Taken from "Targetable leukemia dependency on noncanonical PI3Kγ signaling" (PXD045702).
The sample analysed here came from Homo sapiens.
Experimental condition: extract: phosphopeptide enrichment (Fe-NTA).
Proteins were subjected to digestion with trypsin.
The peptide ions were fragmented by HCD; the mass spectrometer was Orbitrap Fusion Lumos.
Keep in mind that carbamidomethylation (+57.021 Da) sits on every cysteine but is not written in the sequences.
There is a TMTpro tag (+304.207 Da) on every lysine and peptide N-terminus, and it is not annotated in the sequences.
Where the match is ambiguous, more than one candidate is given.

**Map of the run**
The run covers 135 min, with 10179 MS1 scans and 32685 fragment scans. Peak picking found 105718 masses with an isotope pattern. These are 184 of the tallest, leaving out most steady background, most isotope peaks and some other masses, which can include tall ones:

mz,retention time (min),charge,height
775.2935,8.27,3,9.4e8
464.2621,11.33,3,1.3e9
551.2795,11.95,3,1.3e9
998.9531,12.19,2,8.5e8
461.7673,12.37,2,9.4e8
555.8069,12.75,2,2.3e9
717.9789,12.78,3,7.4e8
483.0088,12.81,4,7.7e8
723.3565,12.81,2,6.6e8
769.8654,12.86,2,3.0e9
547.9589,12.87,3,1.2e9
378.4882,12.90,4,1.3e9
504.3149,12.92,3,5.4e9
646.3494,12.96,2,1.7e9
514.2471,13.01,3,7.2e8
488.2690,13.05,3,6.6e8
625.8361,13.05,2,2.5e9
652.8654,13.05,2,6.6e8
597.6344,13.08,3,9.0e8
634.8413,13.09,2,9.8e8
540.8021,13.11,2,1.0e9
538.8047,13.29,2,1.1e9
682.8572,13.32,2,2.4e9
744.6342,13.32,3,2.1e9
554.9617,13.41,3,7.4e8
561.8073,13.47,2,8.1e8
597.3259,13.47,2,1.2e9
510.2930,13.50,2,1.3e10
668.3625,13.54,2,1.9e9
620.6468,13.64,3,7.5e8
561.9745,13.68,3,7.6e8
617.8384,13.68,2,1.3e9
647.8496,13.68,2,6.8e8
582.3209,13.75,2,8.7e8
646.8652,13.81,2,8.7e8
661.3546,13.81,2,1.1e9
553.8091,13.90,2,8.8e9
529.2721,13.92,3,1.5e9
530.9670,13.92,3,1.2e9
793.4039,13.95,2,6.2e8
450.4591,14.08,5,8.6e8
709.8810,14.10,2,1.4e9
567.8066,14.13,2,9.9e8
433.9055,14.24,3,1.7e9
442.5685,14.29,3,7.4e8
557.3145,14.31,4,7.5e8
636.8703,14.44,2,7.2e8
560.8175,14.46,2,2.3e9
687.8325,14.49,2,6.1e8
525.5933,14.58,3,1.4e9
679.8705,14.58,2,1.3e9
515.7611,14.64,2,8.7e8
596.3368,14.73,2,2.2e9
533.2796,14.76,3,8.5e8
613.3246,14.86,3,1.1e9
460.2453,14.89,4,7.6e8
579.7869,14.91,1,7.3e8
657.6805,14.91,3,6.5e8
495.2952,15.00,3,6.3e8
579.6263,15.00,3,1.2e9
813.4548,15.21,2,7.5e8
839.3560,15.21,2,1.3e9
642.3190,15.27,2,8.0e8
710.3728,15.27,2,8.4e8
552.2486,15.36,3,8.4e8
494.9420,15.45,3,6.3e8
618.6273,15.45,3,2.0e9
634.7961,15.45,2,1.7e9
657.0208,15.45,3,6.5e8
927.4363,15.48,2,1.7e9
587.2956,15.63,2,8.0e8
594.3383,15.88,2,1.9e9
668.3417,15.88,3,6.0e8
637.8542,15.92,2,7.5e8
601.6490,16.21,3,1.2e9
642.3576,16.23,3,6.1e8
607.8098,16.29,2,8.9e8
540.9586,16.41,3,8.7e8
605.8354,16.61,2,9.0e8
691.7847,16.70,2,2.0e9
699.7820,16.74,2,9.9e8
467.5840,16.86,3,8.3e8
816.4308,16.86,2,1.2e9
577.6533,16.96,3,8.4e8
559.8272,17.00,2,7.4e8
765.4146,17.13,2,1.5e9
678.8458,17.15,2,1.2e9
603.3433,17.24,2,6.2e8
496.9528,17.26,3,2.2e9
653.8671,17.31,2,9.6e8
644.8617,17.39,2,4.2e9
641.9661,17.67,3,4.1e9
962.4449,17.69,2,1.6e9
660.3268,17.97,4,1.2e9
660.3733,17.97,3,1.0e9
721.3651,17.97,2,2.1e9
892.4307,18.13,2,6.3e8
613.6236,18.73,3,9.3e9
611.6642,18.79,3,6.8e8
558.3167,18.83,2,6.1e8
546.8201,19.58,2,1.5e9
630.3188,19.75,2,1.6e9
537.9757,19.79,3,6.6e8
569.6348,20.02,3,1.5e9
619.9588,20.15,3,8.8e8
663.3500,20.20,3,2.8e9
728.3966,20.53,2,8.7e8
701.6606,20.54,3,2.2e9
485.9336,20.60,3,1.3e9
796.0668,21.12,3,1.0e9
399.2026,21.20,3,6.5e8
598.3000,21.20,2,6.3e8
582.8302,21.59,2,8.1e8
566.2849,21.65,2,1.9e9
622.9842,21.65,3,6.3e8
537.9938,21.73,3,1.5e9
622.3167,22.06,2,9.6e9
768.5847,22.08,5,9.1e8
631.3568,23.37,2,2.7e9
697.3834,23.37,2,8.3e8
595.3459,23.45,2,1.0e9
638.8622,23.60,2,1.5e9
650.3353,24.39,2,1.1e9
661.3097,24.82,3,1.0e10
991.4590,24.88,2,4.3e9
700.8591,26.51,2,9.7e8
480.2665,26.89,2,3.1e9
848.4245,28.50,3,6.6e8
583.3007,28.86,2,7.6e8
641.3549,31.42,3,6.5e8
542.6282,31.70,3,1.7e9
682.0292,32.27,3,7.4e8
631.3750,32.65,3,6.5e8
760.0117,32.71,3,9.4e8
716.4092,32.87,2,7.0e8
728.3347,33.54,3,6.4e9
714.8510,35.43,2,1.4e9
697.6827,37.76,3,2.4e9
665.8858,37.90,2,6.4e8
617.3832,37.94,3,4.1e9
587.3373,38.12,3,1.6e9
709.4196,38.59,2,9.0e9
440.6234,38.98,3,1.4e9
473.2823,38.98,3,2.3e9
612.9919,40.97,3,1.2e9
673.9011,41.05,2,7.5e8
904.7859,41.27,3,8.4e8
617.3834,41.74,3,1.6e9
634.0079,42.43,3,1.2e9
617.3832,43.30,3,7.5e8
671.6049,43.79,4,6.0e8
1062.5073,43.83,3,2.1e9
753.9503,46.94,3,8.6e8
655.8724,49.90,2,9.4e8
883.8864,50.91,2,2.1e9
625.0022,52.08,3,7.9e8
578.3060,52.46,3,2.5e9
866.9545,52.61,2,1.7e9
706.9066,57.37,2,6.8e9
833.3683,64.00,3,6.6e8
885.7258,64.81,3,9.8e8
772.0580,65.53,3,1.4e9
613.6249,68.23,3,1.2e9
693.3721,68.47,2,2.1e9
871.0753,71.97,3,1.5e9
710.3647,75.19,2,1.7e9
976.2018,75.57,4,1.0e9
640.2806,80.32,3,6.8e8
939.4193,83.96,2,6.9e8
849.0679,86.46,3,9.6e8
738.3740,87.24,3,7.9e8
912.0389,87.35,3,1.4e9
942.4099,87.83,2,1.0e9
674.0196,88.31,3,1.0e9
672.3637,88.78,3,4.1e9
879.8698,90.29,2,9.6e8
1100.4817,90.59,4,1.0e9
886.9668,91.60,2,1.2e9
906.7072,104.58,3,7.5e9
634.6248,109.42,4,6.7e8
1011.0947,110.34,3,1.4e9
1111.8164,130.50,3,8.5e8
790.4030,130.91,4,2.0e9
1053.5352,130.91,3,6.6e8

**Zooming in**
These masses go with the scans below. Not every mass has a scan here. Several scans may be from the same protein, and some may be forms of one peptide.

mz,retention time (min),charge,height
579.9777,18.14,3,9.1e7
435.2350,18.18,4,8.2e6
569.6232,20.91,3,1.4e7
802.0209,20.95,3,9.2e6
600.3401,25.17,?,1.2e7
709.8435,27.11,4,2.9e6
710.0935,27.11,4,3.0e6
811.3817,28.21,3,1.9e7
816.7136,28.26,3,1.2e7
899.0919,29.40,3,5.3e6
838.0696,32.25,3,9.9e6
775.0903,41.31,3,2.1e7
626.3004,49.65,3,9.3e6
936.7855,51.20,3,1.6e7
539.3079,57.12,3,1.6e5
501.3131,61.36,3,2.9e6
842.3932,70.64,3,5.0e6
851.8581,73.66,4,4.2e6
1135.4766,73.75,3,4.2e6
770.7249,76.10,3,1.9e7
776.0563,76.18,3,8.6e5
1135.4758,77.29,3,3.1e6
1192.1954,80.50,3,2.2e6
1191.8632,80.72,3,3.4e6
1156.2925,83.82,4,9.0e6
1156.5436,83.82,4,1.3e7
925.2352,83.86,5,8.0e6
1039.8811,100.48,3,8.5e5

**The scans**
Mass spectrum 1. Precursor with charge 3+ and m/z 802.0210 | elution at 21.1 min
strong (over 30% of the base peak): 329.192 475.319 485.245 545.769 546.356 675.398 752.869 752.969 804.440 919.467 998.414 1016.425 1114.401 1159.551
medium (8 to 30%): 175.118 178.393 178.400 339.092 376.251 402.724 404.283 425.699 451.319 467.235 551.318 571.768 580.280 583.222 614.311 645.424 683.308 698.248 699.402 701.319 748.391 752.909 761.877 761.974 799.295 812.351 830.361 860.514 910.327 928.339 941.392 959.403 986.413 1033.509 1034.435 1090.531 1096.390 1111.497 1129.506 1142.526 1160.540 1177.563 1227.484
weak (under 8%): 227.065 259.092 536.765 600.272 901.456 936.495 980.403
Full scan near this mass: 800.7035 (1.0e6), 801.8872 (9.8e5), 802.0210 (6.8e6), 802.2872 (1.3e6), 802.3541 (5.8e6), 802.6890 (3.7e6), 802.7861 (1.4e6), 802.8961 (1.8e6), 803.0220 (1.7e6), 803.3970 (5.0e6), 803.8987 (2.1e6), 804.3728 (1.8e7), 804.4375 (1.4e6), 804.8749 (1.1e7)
Fragment annotation:
1016.425  y10-H3PO4
675.398  b4
546.356  b3
329.192  y3
1114.401  y10
475.319  b2
919.467  b6
804.440  b5
1159.551  b9-H2O
485.245  y5-H3PO4
1177.563  b9
376.251  b1
1129.506  y11-H3PO4
830.361  y8-H3PO4
1160.540  b9-NH3
701.319  y7-H3PO4
1033.509  b7
175.118  y1
959.403  y9-H3PO4
799.295  y7
910.327  y8-H2O
1090.531  b8
1227.484  y11
583.222  y5
1096.390  y10-H2O
928.339  y8
698.248  y6
259.092  EE internal
600.272  y6-H3PO4
901.456  b6-H2O
Potential peptides:
1) AVAEEDNGSIGEETDSS[+79.9663]PGR - 0.90
2) AVAEEDNGSIGEETDS[+79.9663]SPGR - 0.10
From: Stromal interaction molecule 1 (STIM1, Q13586)

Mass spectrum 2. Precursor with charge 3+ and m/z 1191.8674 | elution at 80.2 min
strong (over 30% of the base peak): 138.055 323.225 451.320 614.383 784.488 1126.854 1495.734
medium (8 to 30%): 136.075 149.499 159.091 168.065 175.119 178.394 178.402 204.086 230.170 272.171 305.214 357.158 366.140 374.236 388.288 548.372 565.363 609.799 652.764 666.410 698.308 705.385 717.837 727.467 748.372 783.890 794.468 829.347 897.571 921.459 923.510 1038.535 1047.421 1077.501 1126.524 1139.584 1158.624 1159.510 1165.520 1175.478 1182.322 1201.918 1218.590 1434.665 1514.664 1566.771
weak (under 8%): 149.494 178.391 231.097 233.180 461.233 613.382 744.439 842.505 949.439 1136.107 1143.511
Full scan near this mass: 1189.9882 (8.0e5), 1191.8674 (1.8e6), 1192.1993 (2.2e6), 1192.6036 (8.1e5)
Fragment annotation:
451.320  y1
1495.734  y10
305.214  whole tag
666.410  y3
1139.584  y7
829.347  b4
565.363  y2
1038.535  y6
1175.478  b7
923.510  y5
748.372  y10++
794.468  y4
1047.421  b6
1077.501  b7-H3PO4
1126.524  y17-H2O++
1566.771  y11
357.158  PMQ internal
783.890  y11++
698.308  b3
949.439  b6-H3PO4
Potential peptides:
1) S[+79.9663]PEMSMQEDCISDIAPMQTDEQTNK - 0.99
From: Protein O-GlcNAcase (OGA, O60502)

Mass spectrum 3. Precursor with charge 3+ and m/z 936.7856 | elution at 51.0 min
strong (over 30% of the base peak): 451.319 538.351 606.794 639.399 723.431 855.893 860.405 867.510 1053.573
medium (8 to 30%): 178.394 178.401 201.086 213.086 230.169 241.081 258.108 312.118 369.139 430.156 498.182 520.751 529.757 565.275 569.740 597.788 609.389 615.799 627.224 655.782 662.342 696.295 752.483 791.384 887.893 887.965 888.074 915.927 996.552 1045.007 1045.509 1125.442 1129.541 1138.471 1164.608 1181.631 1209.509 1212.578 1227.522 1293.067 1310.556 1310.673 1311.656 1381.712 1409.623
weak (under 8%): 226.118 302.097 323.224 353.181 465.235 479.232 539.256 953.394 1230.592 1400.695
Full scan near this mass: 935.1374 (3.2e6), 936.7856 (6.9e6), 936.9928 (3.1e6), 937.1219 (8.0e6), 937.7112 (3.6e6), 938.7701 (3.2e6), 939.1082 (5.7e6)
Fragment annotation:
639.399  y3
538.351  y2
860.405  b5-H3PO4
451.319  y1
1053.573  y7
867.510  y5
752.483  y4
791.384  b4
662.342  b3
1310.556  b9-H2O
1381.712  y10
1138.471  b7-H2O
258.108  EQ internal
996.552  y6
1129.541  b8-H3PO4
1409.623  b10-H2O
430.156  QGED internal
1209.509  b8-H2O
1164.608  y8-NH3
1310.673  y9
1181.631  y8
1227.522  b8
201.086  AE internal
302.097  GED internal
1400.695  b11-H3PO4
1230.592  b9-H3PO4
Potential peptides:
1) NNEES[+79.9663]PTATVAEQGEDITSK - 0.99
From: Peptidyl-prolyl cis-trans isomerase FKBP5 (FKBP5, Q13451)

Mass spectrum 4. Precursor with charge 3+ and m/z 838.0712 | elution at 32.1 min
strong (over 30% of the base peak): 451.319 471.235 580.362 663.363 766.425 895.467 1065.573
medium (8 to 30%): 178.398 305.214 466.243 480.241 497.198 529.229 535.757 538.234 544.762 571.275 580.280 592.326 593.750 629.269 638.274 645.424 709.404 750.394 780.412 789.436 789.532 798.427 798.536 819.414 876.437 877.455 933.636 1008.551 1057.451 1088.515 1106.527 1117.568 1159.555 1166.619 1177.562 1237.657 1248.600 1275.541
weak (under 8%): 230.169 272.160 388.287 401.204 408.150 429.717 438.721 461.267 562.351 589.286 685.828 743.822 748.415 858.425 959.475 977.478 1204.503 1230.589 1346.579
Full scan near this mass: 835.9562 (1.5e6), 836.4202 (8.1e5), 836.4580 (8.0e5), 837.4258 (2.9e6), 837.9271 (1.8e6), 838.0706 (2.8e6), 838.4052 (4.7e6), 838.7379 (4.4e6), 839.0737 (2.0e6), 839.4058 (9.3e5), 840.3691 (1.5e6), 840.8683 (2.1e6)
Fragment annotation:
766.425  y4
663.363  b4
451.319  y1
895.467  y5
580.362  y2
1065.573  y7
592.326  b3
709.404  y3
1166.619  y8
877.455  y5-H2O
1008.551  y6
750.394  b5
819.414  b6-H3PO4
1177.562  b10-H3PO4
1057.451  b8-H2O
1275.541  b10
876.437  b7-H3PO4
1106.527  b9-H3PO4
1237.657  y9
1248.600  b11-H3PO4
305.214  whole tag
1204.503  b9
977.478  b8-H3PO4
1346.579  b11
562.351  y2-H2O
401.204  TGLE internal
748.415  y4-H2O
272.160  TGL internal
Potential peptides:
1) GTEASS[+79.9663]GTEAATGLEGEEK - 0.98
From: pre-rRNA 2'-O-ribose RNA methyltransferase FTSJ3 (FTSJ3, Q8IY81)

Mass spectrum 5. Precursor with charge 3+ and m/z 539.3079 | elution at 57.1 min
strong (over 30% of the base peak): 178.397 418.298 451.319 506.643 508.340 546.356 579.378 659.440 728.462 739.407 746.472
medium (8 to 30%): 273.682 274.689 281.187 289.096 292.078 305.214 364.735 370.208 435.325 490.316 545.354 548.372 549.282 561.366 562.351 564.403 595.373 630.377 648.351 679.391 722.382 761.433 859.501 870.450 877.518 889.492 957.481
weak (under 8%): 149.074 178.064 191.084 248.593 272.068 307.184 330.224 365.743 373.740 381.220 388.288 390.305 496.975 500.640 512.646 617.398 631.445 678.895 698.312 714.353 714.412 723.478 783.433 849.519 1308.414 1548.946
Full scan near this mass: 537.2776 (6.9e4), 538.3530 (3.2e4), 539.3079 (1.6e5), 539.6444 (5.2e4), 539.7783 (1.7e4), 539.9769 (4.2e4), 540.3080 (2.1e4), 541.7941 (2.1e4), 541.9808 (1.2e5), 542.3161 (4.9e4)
Fragment annotation:
451.319  y1
546.356  b2
746.472  b4
728.462  b4-H2O
579.378  y2
739.407  y3
418.298  b1
659.440  b3
562.351  y2-NH3
305.214  whole tag
870.450  y4
289.096  CQ internal
859.501  b5-H2O
370.208  y3++
561.366  y2-H2O
877.518  b5
957.481  y5
722.382  y3-NH3
292.078  MC internal
849.519  a5
631.445  a3
390.305  a1
Potential peptides:
1) LQISMCQK - 0.99
From: Peptidyl-prolyl cis-trans isomerase FKBP5 (FKBP5, Q13451)

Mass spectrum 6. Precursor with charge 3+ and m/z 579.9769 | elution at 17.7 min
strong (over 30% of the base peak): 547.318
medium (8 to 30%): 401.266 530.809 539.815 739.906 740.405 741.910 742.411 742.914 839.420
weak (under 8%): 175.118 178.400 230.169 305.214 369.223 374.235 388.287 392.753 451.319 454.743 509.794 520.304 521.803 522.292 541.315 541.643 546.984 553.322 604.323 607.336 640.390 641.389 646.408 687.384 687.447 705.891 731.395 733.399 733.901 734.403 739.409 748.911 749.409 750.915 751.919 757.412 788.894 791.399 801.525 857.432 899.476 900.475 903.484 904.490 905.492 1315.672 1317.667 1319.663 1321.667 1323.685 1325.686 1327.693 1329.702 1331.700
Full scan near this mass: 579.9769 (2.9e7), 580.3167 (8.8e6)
Fragment annotation:
547.318  precursor-H3PO4+++
401.266  y4++
839.420  b6-H3PO4
451.319  y1
687.447  y3-NH3
607.336  b4
305.214  whole tag
801.525  y4
392.753  y4-NH3++
520.304  b3
Potential peptides:
1) GSASYS[+79.9663]PPRK - 0.90
From: Protein POLR1D, isoform 2 (POLR1D, P0DPB5)

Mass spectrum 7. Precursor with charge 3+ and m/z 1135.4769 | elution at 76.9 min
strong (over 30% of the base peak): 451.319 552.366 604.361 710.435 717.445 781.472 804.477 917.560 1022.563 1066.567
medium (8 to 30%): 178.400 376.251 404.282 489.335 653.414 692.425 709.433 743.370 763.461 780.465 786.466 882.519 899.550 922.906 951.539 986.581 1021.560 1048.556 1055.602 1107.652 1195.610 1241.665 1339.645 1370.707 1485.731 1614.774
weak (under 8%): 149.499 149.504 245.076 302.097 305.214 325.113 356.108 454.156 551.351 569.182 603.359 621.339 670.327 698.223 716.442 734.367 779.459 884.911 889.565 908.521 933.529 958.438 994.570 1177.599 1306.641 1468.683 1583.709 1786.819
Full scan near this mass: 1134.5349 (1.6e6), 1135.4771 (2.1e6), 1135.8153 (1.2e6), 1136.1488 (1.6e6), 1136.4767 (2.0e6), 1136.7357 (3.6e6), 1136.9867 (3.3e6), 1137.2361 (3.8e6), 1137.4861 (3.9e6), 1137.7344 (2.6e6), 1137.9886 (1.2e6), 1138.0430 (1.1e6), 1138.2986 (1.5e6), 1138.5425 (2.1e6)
Fragment annotation:
710.435  y4
604.361  b3
717.445  b4
552.366  y2
804.477  b5
781.472  y5
451.319  y1
917.560  b6
653.414  y3
899.550  b6-H2O
692.425  y4-H2O
489.335  b2
376.251  b1
786.466  b5-H2O
1195.610  y9-H3PO4
951.539  y7-H3PO4
986.581  b7-H3PO4
882.519  y6
1339.645  b10-H3PO4
763.461  y5-H2O
1468.683  b11-H3PO4
302.097  DEG internal
305.214  whole tag
245.076  ED internal
1583.709  b12-H3PO4
889.565  a6
Potential peptides:
1) ALDISLS[+79.9663]S[+79.9663]GEEDEGDEEDS[+79.9663]TAGTTK - 0.95
From: pre-rRNA 2'-O-ribose RNA methyltransferase FTSJ3 (FTSJ3, Q8IY81)

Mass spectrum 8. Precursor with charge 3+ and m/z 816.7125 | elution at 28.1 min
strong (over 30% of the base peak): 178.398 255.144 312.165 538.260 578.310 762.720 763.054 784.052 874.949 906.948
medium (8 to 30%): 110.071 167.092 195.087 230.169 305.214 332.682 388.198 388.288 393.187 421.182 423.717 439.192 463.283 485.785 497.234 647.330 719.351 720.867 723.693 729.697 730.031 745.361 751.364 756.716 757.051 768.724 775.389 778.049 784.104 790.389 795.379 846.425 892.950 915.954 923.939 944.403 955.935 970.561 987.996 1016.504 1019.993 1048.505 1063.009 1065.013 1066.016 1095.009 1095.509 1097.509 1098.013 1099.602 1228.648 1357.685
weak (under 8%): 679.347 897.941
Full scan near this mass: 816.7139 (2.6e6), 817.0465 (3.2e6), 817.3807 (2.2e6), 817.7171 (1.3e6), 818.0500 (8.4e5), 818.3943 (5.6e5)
Fragment annotation:
538.260  y5
784.052  precursor-H3PO4+++
312.165  y3
255.144  y2
906.948  b11-H3PO4++
578.310  b3
647.330  b4-H3PO4
795.379  precursor-CH4SO+++
846.425  b6-H3PO4
421.182  PEGH internal
775.389  b5-H3PO4
305.214  whole tag
970.561  y6
110.071  immonium H
955.935  b11++
944.403  b6
485.785  y6++
1228.648  y8
1357.685  y9
1099.602  y7
463.283  b2
1019.993  b13-H3PO4++
1048.505  b14-H3PO4++
679.347  y9++
Potential peptides:
1) GTDS[+79.9663]QAM[+15.9949]EEEKPEGHV - 0.99
From: Peptidyl-prolyl cis-trans isomerase FKBP5 (FKBP5, Q13451)

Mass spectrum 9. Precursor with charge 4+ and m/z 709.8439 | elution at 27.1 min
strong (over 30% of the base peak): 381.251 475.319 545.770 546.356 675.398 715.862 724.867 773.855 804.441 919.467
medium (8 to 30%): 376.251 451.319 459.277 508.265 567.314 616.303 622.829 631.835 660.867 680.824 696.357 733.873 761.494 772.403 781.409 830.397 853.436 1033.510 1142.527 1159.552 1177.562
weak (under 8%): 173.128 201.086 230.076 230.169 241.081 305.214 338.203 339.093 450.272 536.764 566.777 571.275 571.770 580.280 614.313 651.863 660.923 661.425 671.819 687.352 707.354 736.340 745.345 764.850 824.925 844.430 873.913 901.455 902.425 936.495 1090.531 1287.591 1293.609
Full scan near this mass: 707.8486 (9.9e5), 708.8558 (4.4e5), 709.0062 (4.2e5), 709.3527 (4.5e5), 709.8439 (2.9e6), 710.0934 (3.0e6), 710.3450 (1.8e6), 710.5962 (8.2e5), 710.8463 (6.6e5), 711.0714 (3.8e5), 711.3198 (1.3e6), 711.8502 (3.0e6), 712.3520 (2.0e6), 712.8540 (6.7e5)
Against scan 1, this peptide measures about 432.31 Da heavier. Shared peaks include scan 1's b2, b3, b4, b5, b6, b7, b8 and b9. Moved by the same mass: scan 1's y3 to 761.494 (y4 here).
Fragment annotation:
724.867  y11-H3PO4++
773.855  y11++
675.398  b4
546.356  b3
475.319  b2
381.251  y4++
804.441  b5
919.467  b6
1159.552  b9-H2O
781.409  y12-H3PO4++
459.277  y6-H3PO4++
376.251  b1
830.397  y12++
761.494  y4
451.319  y1
616.303  y8++
696.357  y10-H3PO4++
631.835  y9-H3PO4++
1177.562  b9
567.314  y8-H3PO4++
680.824  y9++
853.436  y14-H3PO4++
508.265  y6++
1033.510  b7
824.925  y13-H3PO4++
745.345  y10++
764.850  y11-H2O++
671.819  y9-H2O++
1090.531  b8
873.913  y13++
901.455  b6-H2O
902.425  y14++
736.340  y10-H2O++
201.086  AE internal
230.076  DN internal
305.214  whole tag
Potential peptides:
1) AVAEEDNGSIGEETDSS[+79.9663]PGRK - 0.80
2) AVAEEDNGSIGEETDS[+79.9663]SPGRK - 0.20
From: Stromal interaction molecule 1 (STIM1, Q13586)

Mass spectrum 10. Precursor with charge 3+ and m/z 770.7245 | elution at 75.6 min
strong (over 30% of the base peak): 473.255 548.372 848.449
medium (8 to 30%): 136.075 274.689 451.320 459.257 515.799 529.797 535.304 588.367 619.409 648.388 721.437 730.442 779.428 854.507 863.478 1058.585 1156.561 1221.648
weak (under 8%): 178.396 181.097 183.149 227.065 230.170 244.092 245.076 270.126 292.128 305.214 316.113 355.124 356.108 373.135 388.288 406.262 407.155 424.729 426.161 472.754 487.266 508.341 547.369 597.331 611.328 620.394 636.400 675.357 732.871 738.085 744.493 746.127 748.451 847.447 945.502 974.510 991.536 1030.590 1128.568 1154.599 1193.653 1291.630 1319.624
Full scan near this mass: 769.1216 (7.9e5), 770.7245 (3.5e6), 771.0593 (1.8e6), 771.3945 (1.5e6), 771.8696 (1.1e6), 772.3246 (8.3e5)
Fragment annotation:
548.372  y2
848.449  b5-H3PO4
648.388  b3
1058.585  b7-H3PO4
619.409  y3
863.478  y5
451.320  y1
274.689  y2++
1221.648  b8-H3PO4
730.442  y4-H2O
1156.561  b7
779.428  b4
136.075  immonium Y
535.304  b2
748.451  y4
945.502  b6-H3PO4
991.536  y6
292.128  YQ internal
373.135  QDE internal
244.092  QD internal
1128.568  a7
1319.624  b8
407.155  YQD internal
974.510  y6-NH3
406.262  b1
305.214  whole tag
355.124  QDE-H2O internal
487.266  y6-H2O++
1154.599  y7
227.065  DE-H2O internal
620.394  a3
245.076  DE internal
316.113  DEA internal
1291.630  a8
Potential peptides:
1) TEIMS[+79.9663]PLYQDEAPK - 0.99
From: pre-rRNA 2'-O-ribose RNA methyltransferase FTSJ3 (FTSJ3, Q8IY81)

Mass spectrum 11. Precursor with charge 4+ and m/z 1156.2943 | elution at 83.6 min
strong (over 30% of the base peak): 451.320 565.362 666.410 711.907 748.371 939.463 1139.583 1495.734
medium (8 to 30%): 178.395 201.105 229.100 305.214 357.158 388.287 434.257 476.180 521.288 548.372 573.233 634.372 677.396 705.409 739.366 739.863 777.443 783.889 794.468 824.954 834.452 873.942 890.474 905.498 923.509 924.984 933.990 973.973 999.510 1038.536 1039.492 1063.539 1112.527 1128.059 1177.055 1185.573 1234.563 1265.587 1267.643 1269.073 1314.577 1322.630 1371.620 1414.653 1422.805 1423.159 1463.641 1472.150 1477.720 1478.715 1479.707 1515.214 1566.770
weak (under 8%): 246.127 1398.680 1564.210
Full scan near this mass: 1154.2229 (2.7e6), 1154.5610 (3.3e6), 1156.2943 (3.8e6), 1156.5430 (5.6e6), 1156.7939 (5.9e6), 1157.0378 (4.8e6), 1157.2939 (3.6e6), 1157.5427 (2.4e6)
Against scan 2, the neutral mass is about 1048.57 Da heavier. Recurring here: scan 2's y4, y5, y6, y7, y10, y10++, y11 and y11++.
Fragment annotation:
1495.734  y10
666.410  y3
748.371  y10++
711.907  b8-H3PO4++
565.362  y2
1139.583  y7
939.463  b11++
451.320  y1
1038.536  y6
794.468  y4
1422.805  b8-H3PO4
1423.159  b20-H3PO4++
890.474  b11-H3PO4++
677.396  b7++
834.452  b5
873.942  b10++
357.158  PMQ internal
923.509  y5
1566.770  y11
705.409  b4
1112.527  b14++
973.973  b12-H2O++
634.372  b3
1479.707  b21-H3PO4++
1478.715  y10-NH3
739.863  y10-NH3++
1063.539  b14-H3PO4++
1472.150  b20++
824.954  b10-H3PO4++
1128.059  b15-H3PO4++
1185.573  b16-H3PO4++
783.889  y11++
573.233  PMQTD internal
1177.055  b15++
999.510  b13-H3PO4++
1234.563  b16++
434.257  b1
1267.643  y8
1515.214  b22-H3PO4++
1039.492  b13-H2O++
739.366  y10-H2O++
229.100  PM internal
905.498  y5-H2O
1477.720  y10-H2O
1314.577  b17++
305.214  whole tag
933.990  b12-H3PO4++
777.443  y4-NH3
476.180  SMQE internal
521.288  b2
201.105  PM-CO internal
1265.587  b17-H3PO4++
1463.641  b20-NH3++
1564.210  b22++
1398.680  y9
Potential peptides:
1) ESIAESKS[+79.9663]PEMSMQEDCISDIAPMQTDEQTNK - 0.95
From: Protein O-GlcNAcase (OGA, O60502)

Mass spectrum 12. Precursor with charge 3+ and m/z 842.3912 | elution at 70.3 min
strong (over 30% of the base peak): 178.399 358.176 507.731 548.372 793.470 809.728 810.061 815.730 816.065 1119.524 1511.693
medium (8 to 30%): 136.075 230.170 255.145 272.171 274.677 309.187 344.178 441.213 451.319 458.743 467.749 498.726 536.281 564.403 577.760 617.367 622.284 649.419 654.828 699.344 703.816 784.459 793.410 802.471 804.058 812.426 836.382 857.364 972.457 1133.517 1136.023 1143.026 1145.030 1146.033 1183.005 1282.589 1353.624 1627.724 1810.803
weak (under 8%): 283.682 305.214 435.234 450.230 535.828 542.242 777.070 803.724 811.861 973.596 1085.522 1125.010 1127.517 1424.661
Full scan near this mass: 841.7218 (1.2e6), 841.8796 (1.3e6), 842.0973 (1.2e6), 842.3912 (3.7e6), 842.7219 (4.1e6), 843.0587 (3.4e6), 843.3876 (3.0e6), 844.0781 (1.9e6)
Fragment annotation:
810.061  precursor-H3PO4+++ M+1
1511.693  y12
809.728  precursor-H3PO4+++
358.176  b3++
1119.524  y8
507.731  b6++
1810.803  y15
309.187  b3-H3PO4++
972.457  y7
1282.589  y9
699.344  y5
458.743  b6-H3PO4++
1353.624  y10
136.075  immonium Y
812.426  y6
272.171  y2
255.145  y2-NH3
536.281  y4
703.816  b10++
836.382  precursor-H2O+++
274.677  b2++
617.367  b3-H3PO4
622.284  b9++
441.213  b5-H2O++
857.364  b12++
577.760  b8-H2O++
498.726  b6-H2O++
654.828  b10-H3PO4++
1424.661  y11
305.214  whole tag
435.234  y3
542.242  b7-H2O++
Potential peptides:
1) SRS[+79.9663]PSDSAAYFCIYTYPR - 0.95
From: Sphingosine kinase 2 (SPHK2, Q9NRA0)

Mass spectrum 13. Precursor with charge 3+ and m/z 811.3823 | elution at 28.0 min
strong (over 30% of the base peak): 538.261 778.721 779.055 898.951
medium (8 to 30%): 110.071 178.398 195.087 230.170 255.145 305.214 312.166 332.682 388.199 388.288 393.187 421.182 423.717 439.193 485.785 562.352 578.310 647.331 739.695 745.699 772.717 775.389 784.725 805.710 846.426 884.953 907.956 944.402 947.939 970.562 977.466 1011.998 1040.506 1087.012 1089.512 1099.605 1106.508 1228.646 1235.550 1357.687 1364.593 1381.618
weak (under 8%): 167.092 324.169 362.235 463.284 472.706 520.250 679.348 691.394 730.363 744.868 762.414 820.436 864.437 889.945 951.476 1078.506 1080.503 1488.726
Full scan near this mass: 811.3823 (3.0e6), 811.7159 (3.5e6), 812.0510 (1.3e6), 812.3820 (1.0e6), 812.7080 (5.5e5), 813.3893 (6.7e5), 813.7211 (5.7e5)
Relative to scan 8, the neutral mass is about 15.99 Da lighter. Recurring here: scan 8's y3, y5, y6, y6++, y7, y8, y9 and y9++. Shifted by that mass, divided by the ion's charge: scan 8's b11++ to 947.939.
Fragment annotation:
779.055  precursor-H3PO4+++ M+1
538.261  y5
778.721  precursor-H3PO4+++
898.951  b11-H3PO4++
312.166  y3
255.145  y2
578.310  b3
846.426  b6-H3PO4
775.389  b5-H3PO4
947.939  b11++
647.331  b4-H3PO4
421.182  PEGH internal
305.214  whole tag
110.071  immonium H
195.087  GH internal
944.402  b6
970.562  y6
1040.506  b14-H3PO4++
977.466  b7-H3PO4
1011.998  b13-H3PO4++
485.785  y6++
1106.508  b8-H3PO4
1364.593  b10-H3PO4
1357.687  y9
562.352  EK internal
1235.550  b9-H3PO4
805.710  precursor-NH3+++
1228.646  y8
1099.605  y7
820.436  EEEK internal
167.092  GH-CO internal
520.250  y5-H2O
691.394  EEK internal
744.868  y10++
1488.726  y10
679.348  y9++
463.284  b2
362.235  b1
Potential peptides:
1) GTDS[+79.9663]QAMEEEKPEGHV - 0.99
From: Peptidyl-prolyl cis-trans isomerase FKBP5 (FKBP5, Q13451)

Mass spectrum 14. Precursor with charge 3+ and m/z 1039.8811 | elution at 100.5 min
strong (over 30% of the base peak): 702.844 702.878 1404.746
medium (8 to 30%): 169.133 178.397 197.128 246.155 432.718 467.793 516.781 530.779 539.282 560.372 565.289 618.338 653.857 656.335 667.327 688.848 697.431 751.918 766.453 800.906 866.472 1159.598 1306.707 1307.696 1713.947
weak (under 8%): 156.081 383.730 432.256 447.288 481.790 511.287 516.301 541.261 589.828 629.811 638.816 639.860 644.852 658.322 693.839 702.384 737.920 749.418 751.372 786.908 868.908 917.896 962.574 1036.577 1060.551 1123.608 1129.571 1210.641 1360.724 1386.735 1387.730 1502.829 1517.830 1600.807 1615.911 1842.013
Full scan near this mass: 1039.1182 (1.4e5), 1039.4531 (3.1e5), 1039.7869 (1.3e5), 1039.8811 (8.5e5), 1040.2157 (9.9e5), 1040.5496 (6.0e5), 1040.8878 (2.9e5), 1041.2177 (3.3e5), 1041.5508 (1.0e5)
Fragment annotation:
1404.746  y14
702.878  y14++
702.844  b11++
667.327  b10++
866.472  y8
766.453  b5-H3PO4
653.857  b11-H3PO4++
1307.696  y13
1713.947  y17
530.779  b7++
246.155  y2
697.431  b4
565.289  b8-H2O++
800.906  b13++
618.338  b10-H3PO4++
560.372  b3
197.128  PV internal
539.282  PPSSGL internal
432.718  b5++
656.335  y6
169.133  PV-CO internal
751.918  b13-H3PO4++
1306.707  b11-H3PO4
1517.830  y15
1210.641  y12
751.372  b12++
629.811  b9-H2O++
693.839  b11-H2O++
1060.551  b7
383.730  b5-H3PO4++
638.816  b9++
1615.911  b14-H3PO4
447.288  b2
1387.730  y14-NH3
1036.577  y10
702.384  b12-H3PO4++
1386.735  y14-H2O
1123.608  y11
481.790  b7-H3PO4++
589.828  b9-H3PO4++
1600.807  b13
1502.829  b13-H3PO4
962.574  b7-H3PO4
541.261  PVSEGA internal
1842.013  y19
432.256  b6-H3PO4++
658.322  b10-H2O++
1129.571  b8-H2O
Potential peptides:
1) AALHS[+79.9663]PVSEGAPVIPPSSGLPLPTPDAR - 0.99
From: Sphingosine kinase 2 (SPHK2, Q9NRA0)

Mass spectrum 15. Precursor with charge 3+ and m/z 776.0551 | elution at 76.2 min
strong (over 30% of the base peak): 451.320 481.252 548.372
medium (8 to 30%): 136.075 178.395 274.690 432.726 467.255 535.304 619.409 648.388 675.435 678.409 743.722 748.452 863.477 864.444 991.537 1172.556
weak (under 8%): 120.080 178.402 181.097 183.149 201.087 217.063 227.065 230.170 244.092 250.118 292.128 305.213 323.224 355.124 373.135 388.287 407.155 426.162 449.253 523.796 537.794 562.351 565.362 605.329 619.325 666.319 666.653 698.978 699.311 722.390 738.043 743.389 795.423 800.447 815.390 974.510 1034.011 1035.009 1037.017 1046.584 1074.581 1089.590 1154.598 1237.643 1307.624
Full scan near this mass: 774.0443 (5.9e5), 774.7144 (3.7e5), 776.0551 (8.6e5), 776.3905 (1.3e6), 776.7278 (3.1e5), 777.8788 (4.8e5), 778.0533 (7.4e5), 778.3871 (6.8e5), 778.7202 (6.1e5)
Against scan 10, this peptide measures about 15.99 Da heavier. Recurring here: scan 10's y1, y2, y2++, y3, y4, y5, y6 and y7. Shifted by that mass: scan 10's b4 to 795.423, b7 to 1172.556.
Fragment annotation:
548.372  y2
451.320  y1
648.388  b3
864.444  b5-H3PO4
863.477  y5
619.409  y3
535.304  b2
136.075  immonium Y
274.690  y2++
743.722  precursor-H3PO4+++ M+1
991.537  y6
748.452  y4
1172.556  b7
305.213  whole tag
795.423  b4
1074.581  b7-H3PO4
373.135  QDE internal
244.092  QD internal
743.389  precursor-H3PO4+++
407.155  YQD internal
1237.643  b8-H3PO4
292.128  YQ internal
1154.598  y7
355.124  QDE-H2O internal
201.087  EA internal
974.510  y6-NH3
Potential peptides:
1) TEIM[+15.9949]S[+79.9663]PLYQDEAPK - 0.99
From: pre-rRNA 2'-O-ribose RNA methyltransferase FTSJ3 (FTSJ3, Q8IY81)

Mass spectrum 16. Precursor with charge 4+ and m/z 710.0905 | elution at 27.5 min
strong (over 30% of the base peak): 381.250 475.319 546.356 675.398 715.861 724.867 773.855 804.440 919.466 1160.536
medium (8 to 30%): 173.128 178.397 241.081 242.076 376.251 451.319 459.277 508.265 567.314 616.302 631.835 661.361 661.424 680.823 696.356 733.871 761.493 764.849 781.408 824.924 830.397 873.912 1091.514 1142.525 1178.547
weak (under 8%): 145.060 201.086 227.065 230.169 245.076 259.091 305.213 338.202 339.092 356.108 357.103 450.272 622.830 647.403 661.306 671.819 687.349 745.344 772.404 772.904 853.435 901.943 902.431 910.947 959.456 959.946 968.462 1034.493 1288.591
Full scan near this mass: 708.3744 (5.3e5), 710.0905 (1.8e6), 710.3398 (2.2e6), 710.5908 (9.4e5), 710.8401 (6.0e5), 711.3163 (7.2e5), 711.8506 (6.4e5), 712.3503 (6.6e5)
Against scan 1, the neutral mass is about 433.29 Da heavier. Recurring here: scan 1's b1, b2, b3, b4, b5 and b6.
Fragment annotation:
724.867  y11-H3PO4++
773.855  y11++
675.398  b4
546.356  b3
475.319  b2
919.466  b6
381.250  y4++
804.440  b5
1160.536  b9-H2O
376.251  b1
781.408  y12-H3PO4++
459.277  y6-H3PO4++
761.493  y4
830.397  y12++
451.319  y1
616.302  y8++
1178.547  b9
824.924  y13-H3PO4++
873.912  y13++
764.849  y11-H2O++
508.265  y6++
696.356  y10-H3PO4++
631.835  y9-H3PO4++
1091.514  b8
567.314  y8-H3PO4++
680.823  y9++
241.081  EE-H2O internal
671.819  y9-H2O++
902.431  y14++
853.435  y14-H3PO4++
201.086  AE internal
1034.493  b7
245.076  ED internal
259.091  EE internal
745.344  y10++
145.060  GS internal
305.213  whole tag
968.462  y16-H3PO4++
910.947  y15-H3PO4++
647.403  a4
227.065  ED-H2O internal
Potential peptides:
1) AVAEEDN[+0.9840]GSIGEETDS[+79.9663]SPGRK - 0.90
From: Stromal interaction molecule 1 (STIM1, Q13586)

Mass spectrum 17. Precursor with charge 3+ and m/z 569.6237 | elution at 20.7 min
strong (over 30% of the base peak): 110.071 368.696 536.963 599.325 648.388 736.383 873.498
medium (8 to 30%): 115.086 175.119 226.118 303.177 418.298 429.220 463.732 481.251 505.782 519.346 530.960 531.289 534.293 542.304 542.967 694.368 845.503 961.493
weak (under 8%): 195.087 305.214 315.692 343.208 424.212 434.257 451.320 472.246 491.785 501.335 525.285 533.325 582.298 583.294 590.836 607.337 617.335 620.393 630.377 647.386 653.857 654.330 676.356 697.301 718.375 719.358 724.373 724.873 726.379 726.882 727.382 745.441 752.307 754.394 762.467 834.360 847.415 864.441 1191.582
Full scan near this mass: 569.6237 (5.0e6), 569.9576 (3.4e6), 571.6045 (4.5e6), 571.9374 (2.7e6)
Fragment annotation:
536.963  precursor-H3PO4+++
648.388  b3
599.325  y6-H3PO4
873.498  b5
736.383  y7-H3PO4
368.696  y7-H3PO4++
110.071  immonium H
481.251  y9-H3PO4++
961.493  y9-H3PO4
534.293  b7++
429.220  y4-H3PO4
519.346  b2
303.177  y2
418.298  b1
542.304  y5-H3PO4
226.118  PQ internal
845.503  a5
175.119  y1
505.782  b6++
620.393  a3
1191.582  y11-H3PO4
630.377  b3-H2O
864.441  y8-H3PO4
501.335  b2-H2O
653.857  b10-H3PO4++
697.301  y6
525.285  b7-H2O++
745.441  b4
590.836  b8++
195.087  HG internal
305.214  whole tag
834.360  y7
Potential peptides:
1) LTEPQHGLGS[+79.9663]QR - 0.99
From: Stromal interaction molecule 1 (STIM1, Q13586)

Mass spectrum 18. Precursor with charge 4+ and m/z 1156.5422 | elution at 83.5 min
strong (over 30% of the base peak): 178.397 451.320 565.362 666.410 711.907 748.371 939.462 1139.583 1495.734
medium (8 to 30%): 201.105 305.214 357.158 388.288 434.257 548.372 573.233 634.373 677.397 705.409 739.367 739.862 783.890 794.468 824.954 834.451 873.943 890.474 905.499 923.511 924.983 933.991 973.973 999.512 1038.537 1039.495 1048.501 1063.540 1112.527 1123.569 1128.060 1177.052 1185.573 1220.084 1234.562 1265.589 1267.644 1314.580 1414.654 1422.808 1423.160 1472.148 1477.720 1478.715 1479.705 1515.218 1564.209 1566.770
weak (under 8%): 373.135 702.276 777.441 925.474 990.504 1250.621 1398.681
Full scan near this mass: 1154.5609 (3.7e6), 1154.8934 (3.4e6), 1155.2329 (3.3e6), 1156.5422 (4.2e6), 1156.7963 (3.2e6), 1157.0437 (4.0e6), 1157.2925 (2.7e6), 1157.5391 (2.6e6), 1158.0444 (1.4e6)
Fragment annotation:
1495.734  y10
748.371  y10++
666.410  y3
711.907  b8-H3PO4++
1139.583  y7
565.362  y2
939.462  b11++
451.320  y1
1038.537  y6
1063.540  b14-H3PO4++
1423.160  b20-H3PO4++
973.973  b12-H2O++
357.158  PMQ internal
1422.808  b8-H3PO4
1112.527  b14++
890.474  b11-H3PO4++
1185.573  b16-H3PO4++
705.409  b4
794.468  y4
1472.148  b20++
634.373  b3
873.943  b10++
677.397  b7++
1566.770  y11
923.511  y5
834.451  b5
1479.705  b21-H3PO4++
1039.495  b13-H2O++
933.991  b12-H3PO4++
1234.562  b16++
1128.060  b15-H3PO4++
783.890  y11++
1177.052  b15++
999.512  b13-H3PO4++
1478.715  y10-NH3
1265.589  b17-H3PO4++
739.862  y10-NH3++
824.954  b10-H3PO4++
434.257  b1
739.367  y10-H2O++
1267.644  y8
1314.580  b17++
1515.218  b22-H3PO4++
1477.720  y10-H2O
1564.209  b22++
573.233  PMQTD internal
1048.501  b13++
905.499  y5-H2O
305.214  whole tag
373.135  QED internal
1398.681  y9
1250.621  y8-NH3
702.276  PMQTDE internal
777.441  y4-NH3
Potential peptides:
1) ESIAESKS[+79.9663]PEMSMQEDCISDIAPMQTDEQTNK picked at isotope +1 - 0.95
From: Protein O-GlcNAcase (OGA, O60502)

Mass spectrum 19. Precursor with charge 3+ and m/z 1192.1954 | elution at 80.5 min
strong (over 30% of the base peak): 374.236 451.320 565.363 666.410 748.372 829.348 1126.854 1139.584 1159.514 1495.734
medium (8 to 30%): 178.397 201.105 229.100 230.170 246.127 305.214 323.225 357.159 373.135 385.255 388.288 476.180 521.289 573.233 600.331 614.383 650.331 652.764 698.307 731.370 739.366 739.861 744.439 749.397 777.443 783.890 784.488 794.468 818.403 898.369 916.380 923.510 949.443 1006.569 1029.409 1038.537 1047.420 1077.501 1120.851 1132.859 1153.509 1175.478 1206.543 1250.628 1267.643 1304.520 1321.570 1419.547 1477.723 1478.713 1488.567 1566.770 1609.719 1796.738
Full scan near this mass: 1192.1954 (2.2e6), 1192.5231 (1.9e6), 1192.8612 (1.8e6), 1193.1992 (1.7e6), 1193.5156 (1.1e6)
Fragment annotation:
1495.734  y10
451.320  y1
829.348  b4
666.410  y3
748.372  y10++
1139.584  y7
565.363  y2
1038.537  y6
1566.770  y11
1175.478  b7
923.510  y5
1029.409  b6-H2O
794.468  y4
898.369  b5-H2O
357.159  PMQ internal
698.307  b3
1077.501  b7-H3PO4
731.370  b4-H3PO4
949.443  b6-H3PO4
1250.628  y8-NH3
1419.547  b9
1047.420  b6
1304.520  b8
1206.543  b8-H3PO4
1321.570  b9-H3PO4
1267.643  y8
1478.713  y10-NH3
783.890  y11++
916.380  b5
305.214  whole tag
600.331  b3-H3PO4
818.403  b5-H3PO4
476.180  SMQE internal
573.233  PMQTD internal
1477.723  y10-H2O
1796.738  b13-H3PO4
739.861  y10-NH3++
739.366  y10-H2O++
373.135  QED internal
201.105  PM-CO internal
229.100  PM internal
777.443  y4-NH3
Potential peptides:
1) S[+79.9663]PEMSMQEDCISDIAPMQTDEQTNK picked at isotope +1 - 0.99
From: Protein O-GlcNAcase (OGA, O60502)

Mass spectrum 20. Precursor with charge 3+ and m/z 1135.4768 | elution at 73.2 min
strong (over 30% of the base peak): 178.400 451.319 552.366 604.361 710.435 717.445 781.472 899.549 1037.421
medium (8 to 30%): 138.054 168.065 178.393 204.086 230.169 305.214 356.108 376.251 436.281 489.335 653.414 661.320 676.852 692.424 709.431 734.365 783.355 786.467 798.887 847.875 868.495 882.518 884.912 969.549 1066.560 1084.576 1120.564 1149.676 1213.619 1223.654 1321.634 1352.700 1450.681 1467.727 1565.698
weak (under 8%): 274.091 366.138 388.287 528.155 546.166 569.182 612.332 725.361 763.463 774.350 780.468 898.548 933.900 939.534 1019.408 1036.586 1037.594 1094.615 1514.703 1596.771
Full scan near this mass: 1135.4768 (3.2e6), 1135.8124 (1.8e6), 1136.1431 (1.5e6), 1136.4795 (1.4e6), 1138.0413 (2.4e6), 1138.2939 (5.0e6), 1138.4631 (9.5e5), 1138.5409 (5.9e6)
Same precursor as scan 7, but 4 min earlier. A modification may sit on another residue here, which would move the fragments between the two sites. Shared peaks include that scan's b3, b4, y1, y2, y3, y4, y5 and y6.
Fragment annotation:
710.435  y4
899.549  b6-H3PO4
781.472  y5
604.361  b3
451.319  y1
552.366  y2
717.445  b4
653.414  y3
1084.576  y8
969.549  y7
882.518  y6
786.467  b5-H3PO4
489.335  b2
692.424  y4-H2O
376.251  b1
1213.619  y9
305.214  whole tag
763.463  y5-H2O
1514.703  y12
Potential peptides:
1) ALDIS[+79.9663]LS[+79.9663]S[+79.9663]GEEDEGDEEDSTAGTTK - 0.95
From: pre-rRNA 2'-O-ribose RNA methyltransferase FTSJ3 (FTSJ3, Q8IY81)

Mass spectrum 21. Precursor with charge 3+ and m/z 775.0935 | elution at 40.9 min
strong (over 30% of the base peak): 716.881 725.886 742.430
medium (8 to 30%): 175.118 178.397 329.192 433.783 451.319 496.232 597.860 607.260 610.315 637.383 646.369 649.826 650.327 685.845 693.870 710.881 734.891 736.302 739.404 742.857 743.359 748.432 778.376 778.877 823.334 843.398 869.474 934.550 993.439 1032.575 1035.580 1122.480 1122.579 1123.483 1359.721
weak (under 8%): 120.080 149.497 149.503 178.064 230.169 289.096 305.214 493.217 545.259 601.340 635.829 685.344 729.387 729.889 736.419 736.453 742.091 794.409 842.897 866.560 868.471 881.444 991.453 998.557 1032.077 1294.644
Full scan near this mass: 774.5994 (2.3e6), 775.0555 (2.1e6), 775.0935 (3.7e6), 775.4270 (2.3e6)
Fragment annotation:
742.430  precursor-H3PO4+++
646.369  b6-H3PO4++
934.550  y6
637.383  y3
451.319  y1
1359.721  y10-H3PO4
433.783  b2++
794.409  b8++
736.453  y4
866.560  b2
305.214  whole tag
Potential peptides:
1) EKPCVS[+79.9663]PTVGEK - 0.90
From: Very large A-kinase anchor protein (CRYBG3, Q68DQ2)

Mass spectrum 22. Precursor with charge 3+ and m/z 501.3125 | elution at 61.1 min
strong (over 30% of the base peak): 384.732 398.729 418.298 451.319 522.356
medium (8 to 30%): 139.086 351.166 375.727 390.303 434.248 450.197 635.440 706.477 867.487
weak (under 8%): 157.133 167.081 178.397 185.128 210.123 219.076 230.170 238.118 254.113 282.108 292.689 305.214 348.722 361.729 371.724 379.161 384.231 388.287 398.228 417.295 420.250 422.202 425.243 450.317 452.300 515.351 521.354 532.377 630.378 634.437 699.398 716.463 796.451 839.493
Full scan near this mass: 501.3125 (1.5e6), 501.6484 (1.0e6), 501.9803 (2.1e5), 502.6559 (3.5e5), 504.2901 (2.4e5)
Fragment annotation:
418.298  b1
522.356  y2
451.319  y1
635.440  y3
867.487  b6
706.477  y4
139.086  S[-18.0106]P-CO internal
390.303  a1
450.197  PDS[-18.0106]PA internal
305.214  whole tag
630.378  b3
796.451  b5
238.118  S[-18.0106]PA internal
167.081  S[-18.0106]P internal
379.161  PDS[-18.0106]P internal
839.493  a6
157.133  AL-CO internal
515.351  b2
699.398  b4
185.128  AL internal
282.108  PDS[-18.0106] internal
Potential peptides:
1) LPDS[-18.0106]PALAK - 0.90
From: Stromal interaction molecule 1 (STIM1, Q13586)

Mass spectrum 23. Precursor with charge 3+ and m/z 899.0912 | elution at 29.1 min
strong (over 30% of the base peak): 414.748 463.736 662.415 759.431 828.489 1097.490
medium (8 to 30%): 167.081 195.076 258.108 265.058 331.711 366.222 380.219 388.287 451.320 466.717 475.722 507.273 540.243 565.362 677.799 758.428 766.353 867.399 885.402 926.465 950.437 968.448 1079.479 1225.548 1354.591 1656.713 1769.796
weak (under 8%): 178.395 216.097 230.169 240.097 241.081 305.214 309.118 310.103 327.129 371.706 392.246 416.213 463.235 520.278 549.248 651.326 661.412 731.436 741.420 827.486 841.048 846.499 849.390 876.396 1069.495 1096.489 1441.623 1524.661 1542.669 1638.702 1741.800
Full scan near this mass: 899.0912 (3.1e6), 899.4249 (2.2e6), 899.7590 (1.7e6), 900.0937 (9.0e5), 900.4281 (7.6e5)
Fragment annotation:
828.489  y5-H3PO4
662.415  y3
1097.490  b8
463.736  y5++
414.748  y5-H3PO4++
968.448  b7
867.399  b6
766.353  b5
1354.591  b10
1656.713  b13
926.465  y5
565.362  y2
1225.548  b9
451.320  y1
1769.796  b14
265.058  PS[+79.9663] internal
950.437  b7-H2O
258.108  EQ internal
507.273  b2
366.222  y4-H3PO4++
331.711  y3++
1079.479  b8-H2O
240.097  EQ-H2O internal
1441.623  b11
651.326  b4
731.436  y4-H3PO4
520.278  y6++
1638.702  b13-H2O
305.214  whole tag
849.390  b6-H2O
1524.661  b12-H2O
1542.669  b12
416.213  STNL internal
1069.495  a8
1741.800  a14
216.097  TN internal
392.246  b1
Potential peptides:
1) SDGSDTTEQESTNLPS[+79.9663]PNK - 0.99
From: Very large A-kinase anchor protein (CRYBG3, Q68DQ2)

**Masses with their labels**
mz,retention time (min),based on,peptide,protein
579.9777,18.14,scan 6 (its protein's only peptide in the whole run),GSASYS[+79.9663]PPRK,POLR1D (rests on one peptide)
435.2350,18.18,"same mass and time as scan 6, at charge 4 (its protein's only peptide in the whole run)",GSASYS[+79.9663]PPRK,POLR1D (rests on one peptide)
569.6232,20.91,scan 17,LTEPQHGLGS[+79.9663]QR,STIM1
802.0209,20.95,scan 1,AVAEEDNGSIGEETDSS[+79.9663]PGR (site uncertain),STIM1
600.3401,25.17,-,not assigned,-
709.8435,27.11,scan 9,AVAEEDNGSIGEETDSS[+79.9663]PGRK (site uncertain),STIM1
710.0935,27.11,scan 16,AVAEEDN[+0.9840]GSIGEETDS[+79.9663]SPGRK,STIM1
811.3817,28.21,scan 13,GTDS[+79.9663]QAMEEEKPEGHV,FKBP5
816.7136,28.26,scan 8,GTDS[+79.9663]QAM[+15.9949]EEEKPEGHV,FKBP5
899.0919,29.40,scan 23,SDGSDTTEQESTNLPS[+79.9663]PNK,CRYBG3
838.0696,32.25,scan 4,GTEASS[+79.9663]GTEAATGLEGEEK,FTSJ3
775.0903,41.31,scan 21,EKPCVS[+79.9663]PTVGEK,CRYBG3
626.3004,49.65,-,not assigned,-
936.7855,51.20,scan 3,NNEES[+79.9663]PTATVAEQGEDITSK,FKBP5
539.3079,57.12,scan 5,LQISMCQK,FKBP5
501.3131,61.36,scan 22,LPDS[-18.0106]PALAK,STIM1
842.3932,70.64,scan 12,SRS[+79.9663]PSDSAAYFCIYTYPR,SPHK2
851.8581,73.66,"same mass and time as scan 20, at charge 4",ALDIS[+79.9663]LS[+79.9663]S[+79.9663]GEEDEGDEEDSTAGTTK,FTSJ3
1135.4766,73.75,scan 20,ALDIS[+79.9663]LS[+79.9663]S[+79.9663]GEEDEGDEEDSTAGTTK,FTSJ3
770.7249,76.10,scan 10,TEIMS[+79.9663]PLYQDEAPK,FTSJ3
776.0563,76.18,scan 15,TEIM[+15.9949]S[+79.9663]PLYQDEAPK,FTSJ3
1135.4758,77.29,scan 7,ALDISLS[+79.9663]S[+79.9663]GEEDEGDEEDS[+79.9663]TAGTTK,FTSJ3
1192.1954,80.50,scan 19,S[+79.9663]PEMSMQEDCISDIAPMQTDEQTNK picked at isotope +1,OGA
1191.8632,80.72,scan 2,S[+79.9663]PEMSMQEDCISDIAPMQTDEQTNK,OGA
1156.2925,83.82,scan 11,ESIAESKS[+79.9663]PEMSMQEDCISDIAPMQTDEQTNK,OGA
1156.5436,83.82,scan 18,ESIAESKS[+79.9663]PEMSMQEDCISDIAPMQTDEQTNK picked at isotope +1,OGA
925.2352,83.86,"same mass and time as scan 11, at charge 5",ESIAESKS[+79.9663]PEMSMQEDCISDIAPMQTDEQTNK,OGA
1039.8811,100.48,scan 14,AALHS[+79.9663]PVSEGAPVIPPSSGLPLPTPDAR,SPHK2

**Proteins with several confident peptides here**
- Scans 1, 9, 16, 17 and 22: 4 peptides of Stromal interaction molecule 1 (STIM1, Q13586). These scans cover residues 503-514, 572-580 and 652-672 of its 685 residues.
- Scans 2, 11, 18 and 19: 2 peptides of Protein O-GlcNAcase (OGA, O60502). These scans cover residues 504-535 of its 916 residues.
- Scans 3, 5, 8 and 13: 3 peptides of Peptidyl-prolyl cis-trans isomerase FKBP5 (FKBP5, Q13451). These scans cover residues 9-28, 389-396 and 442-457 of its 457 residues.
- Scans 4, 7, 10, 15 and 20: 3 peptides of pre-rRNA 2'-O-ribose RNA methyltransferase FTSJ3 (FTSJ3, Q8IY81). These scans cover residues 329-353 and 580-612 of its 847 residues.
- Scans 12 and 14: 2 peptides of Sphingosine kinase 2 (SPHK2, Q9NRA0). These scans cover residues 105-122 and 480-507 of its 654 residues.
- Scans 21 and 23: 2 peptides of Very large A-kinase anchor protein (CRYBG3, Q68DQ2). These scans cover residues 442-460 and 1275-1286 of its 2970 residues.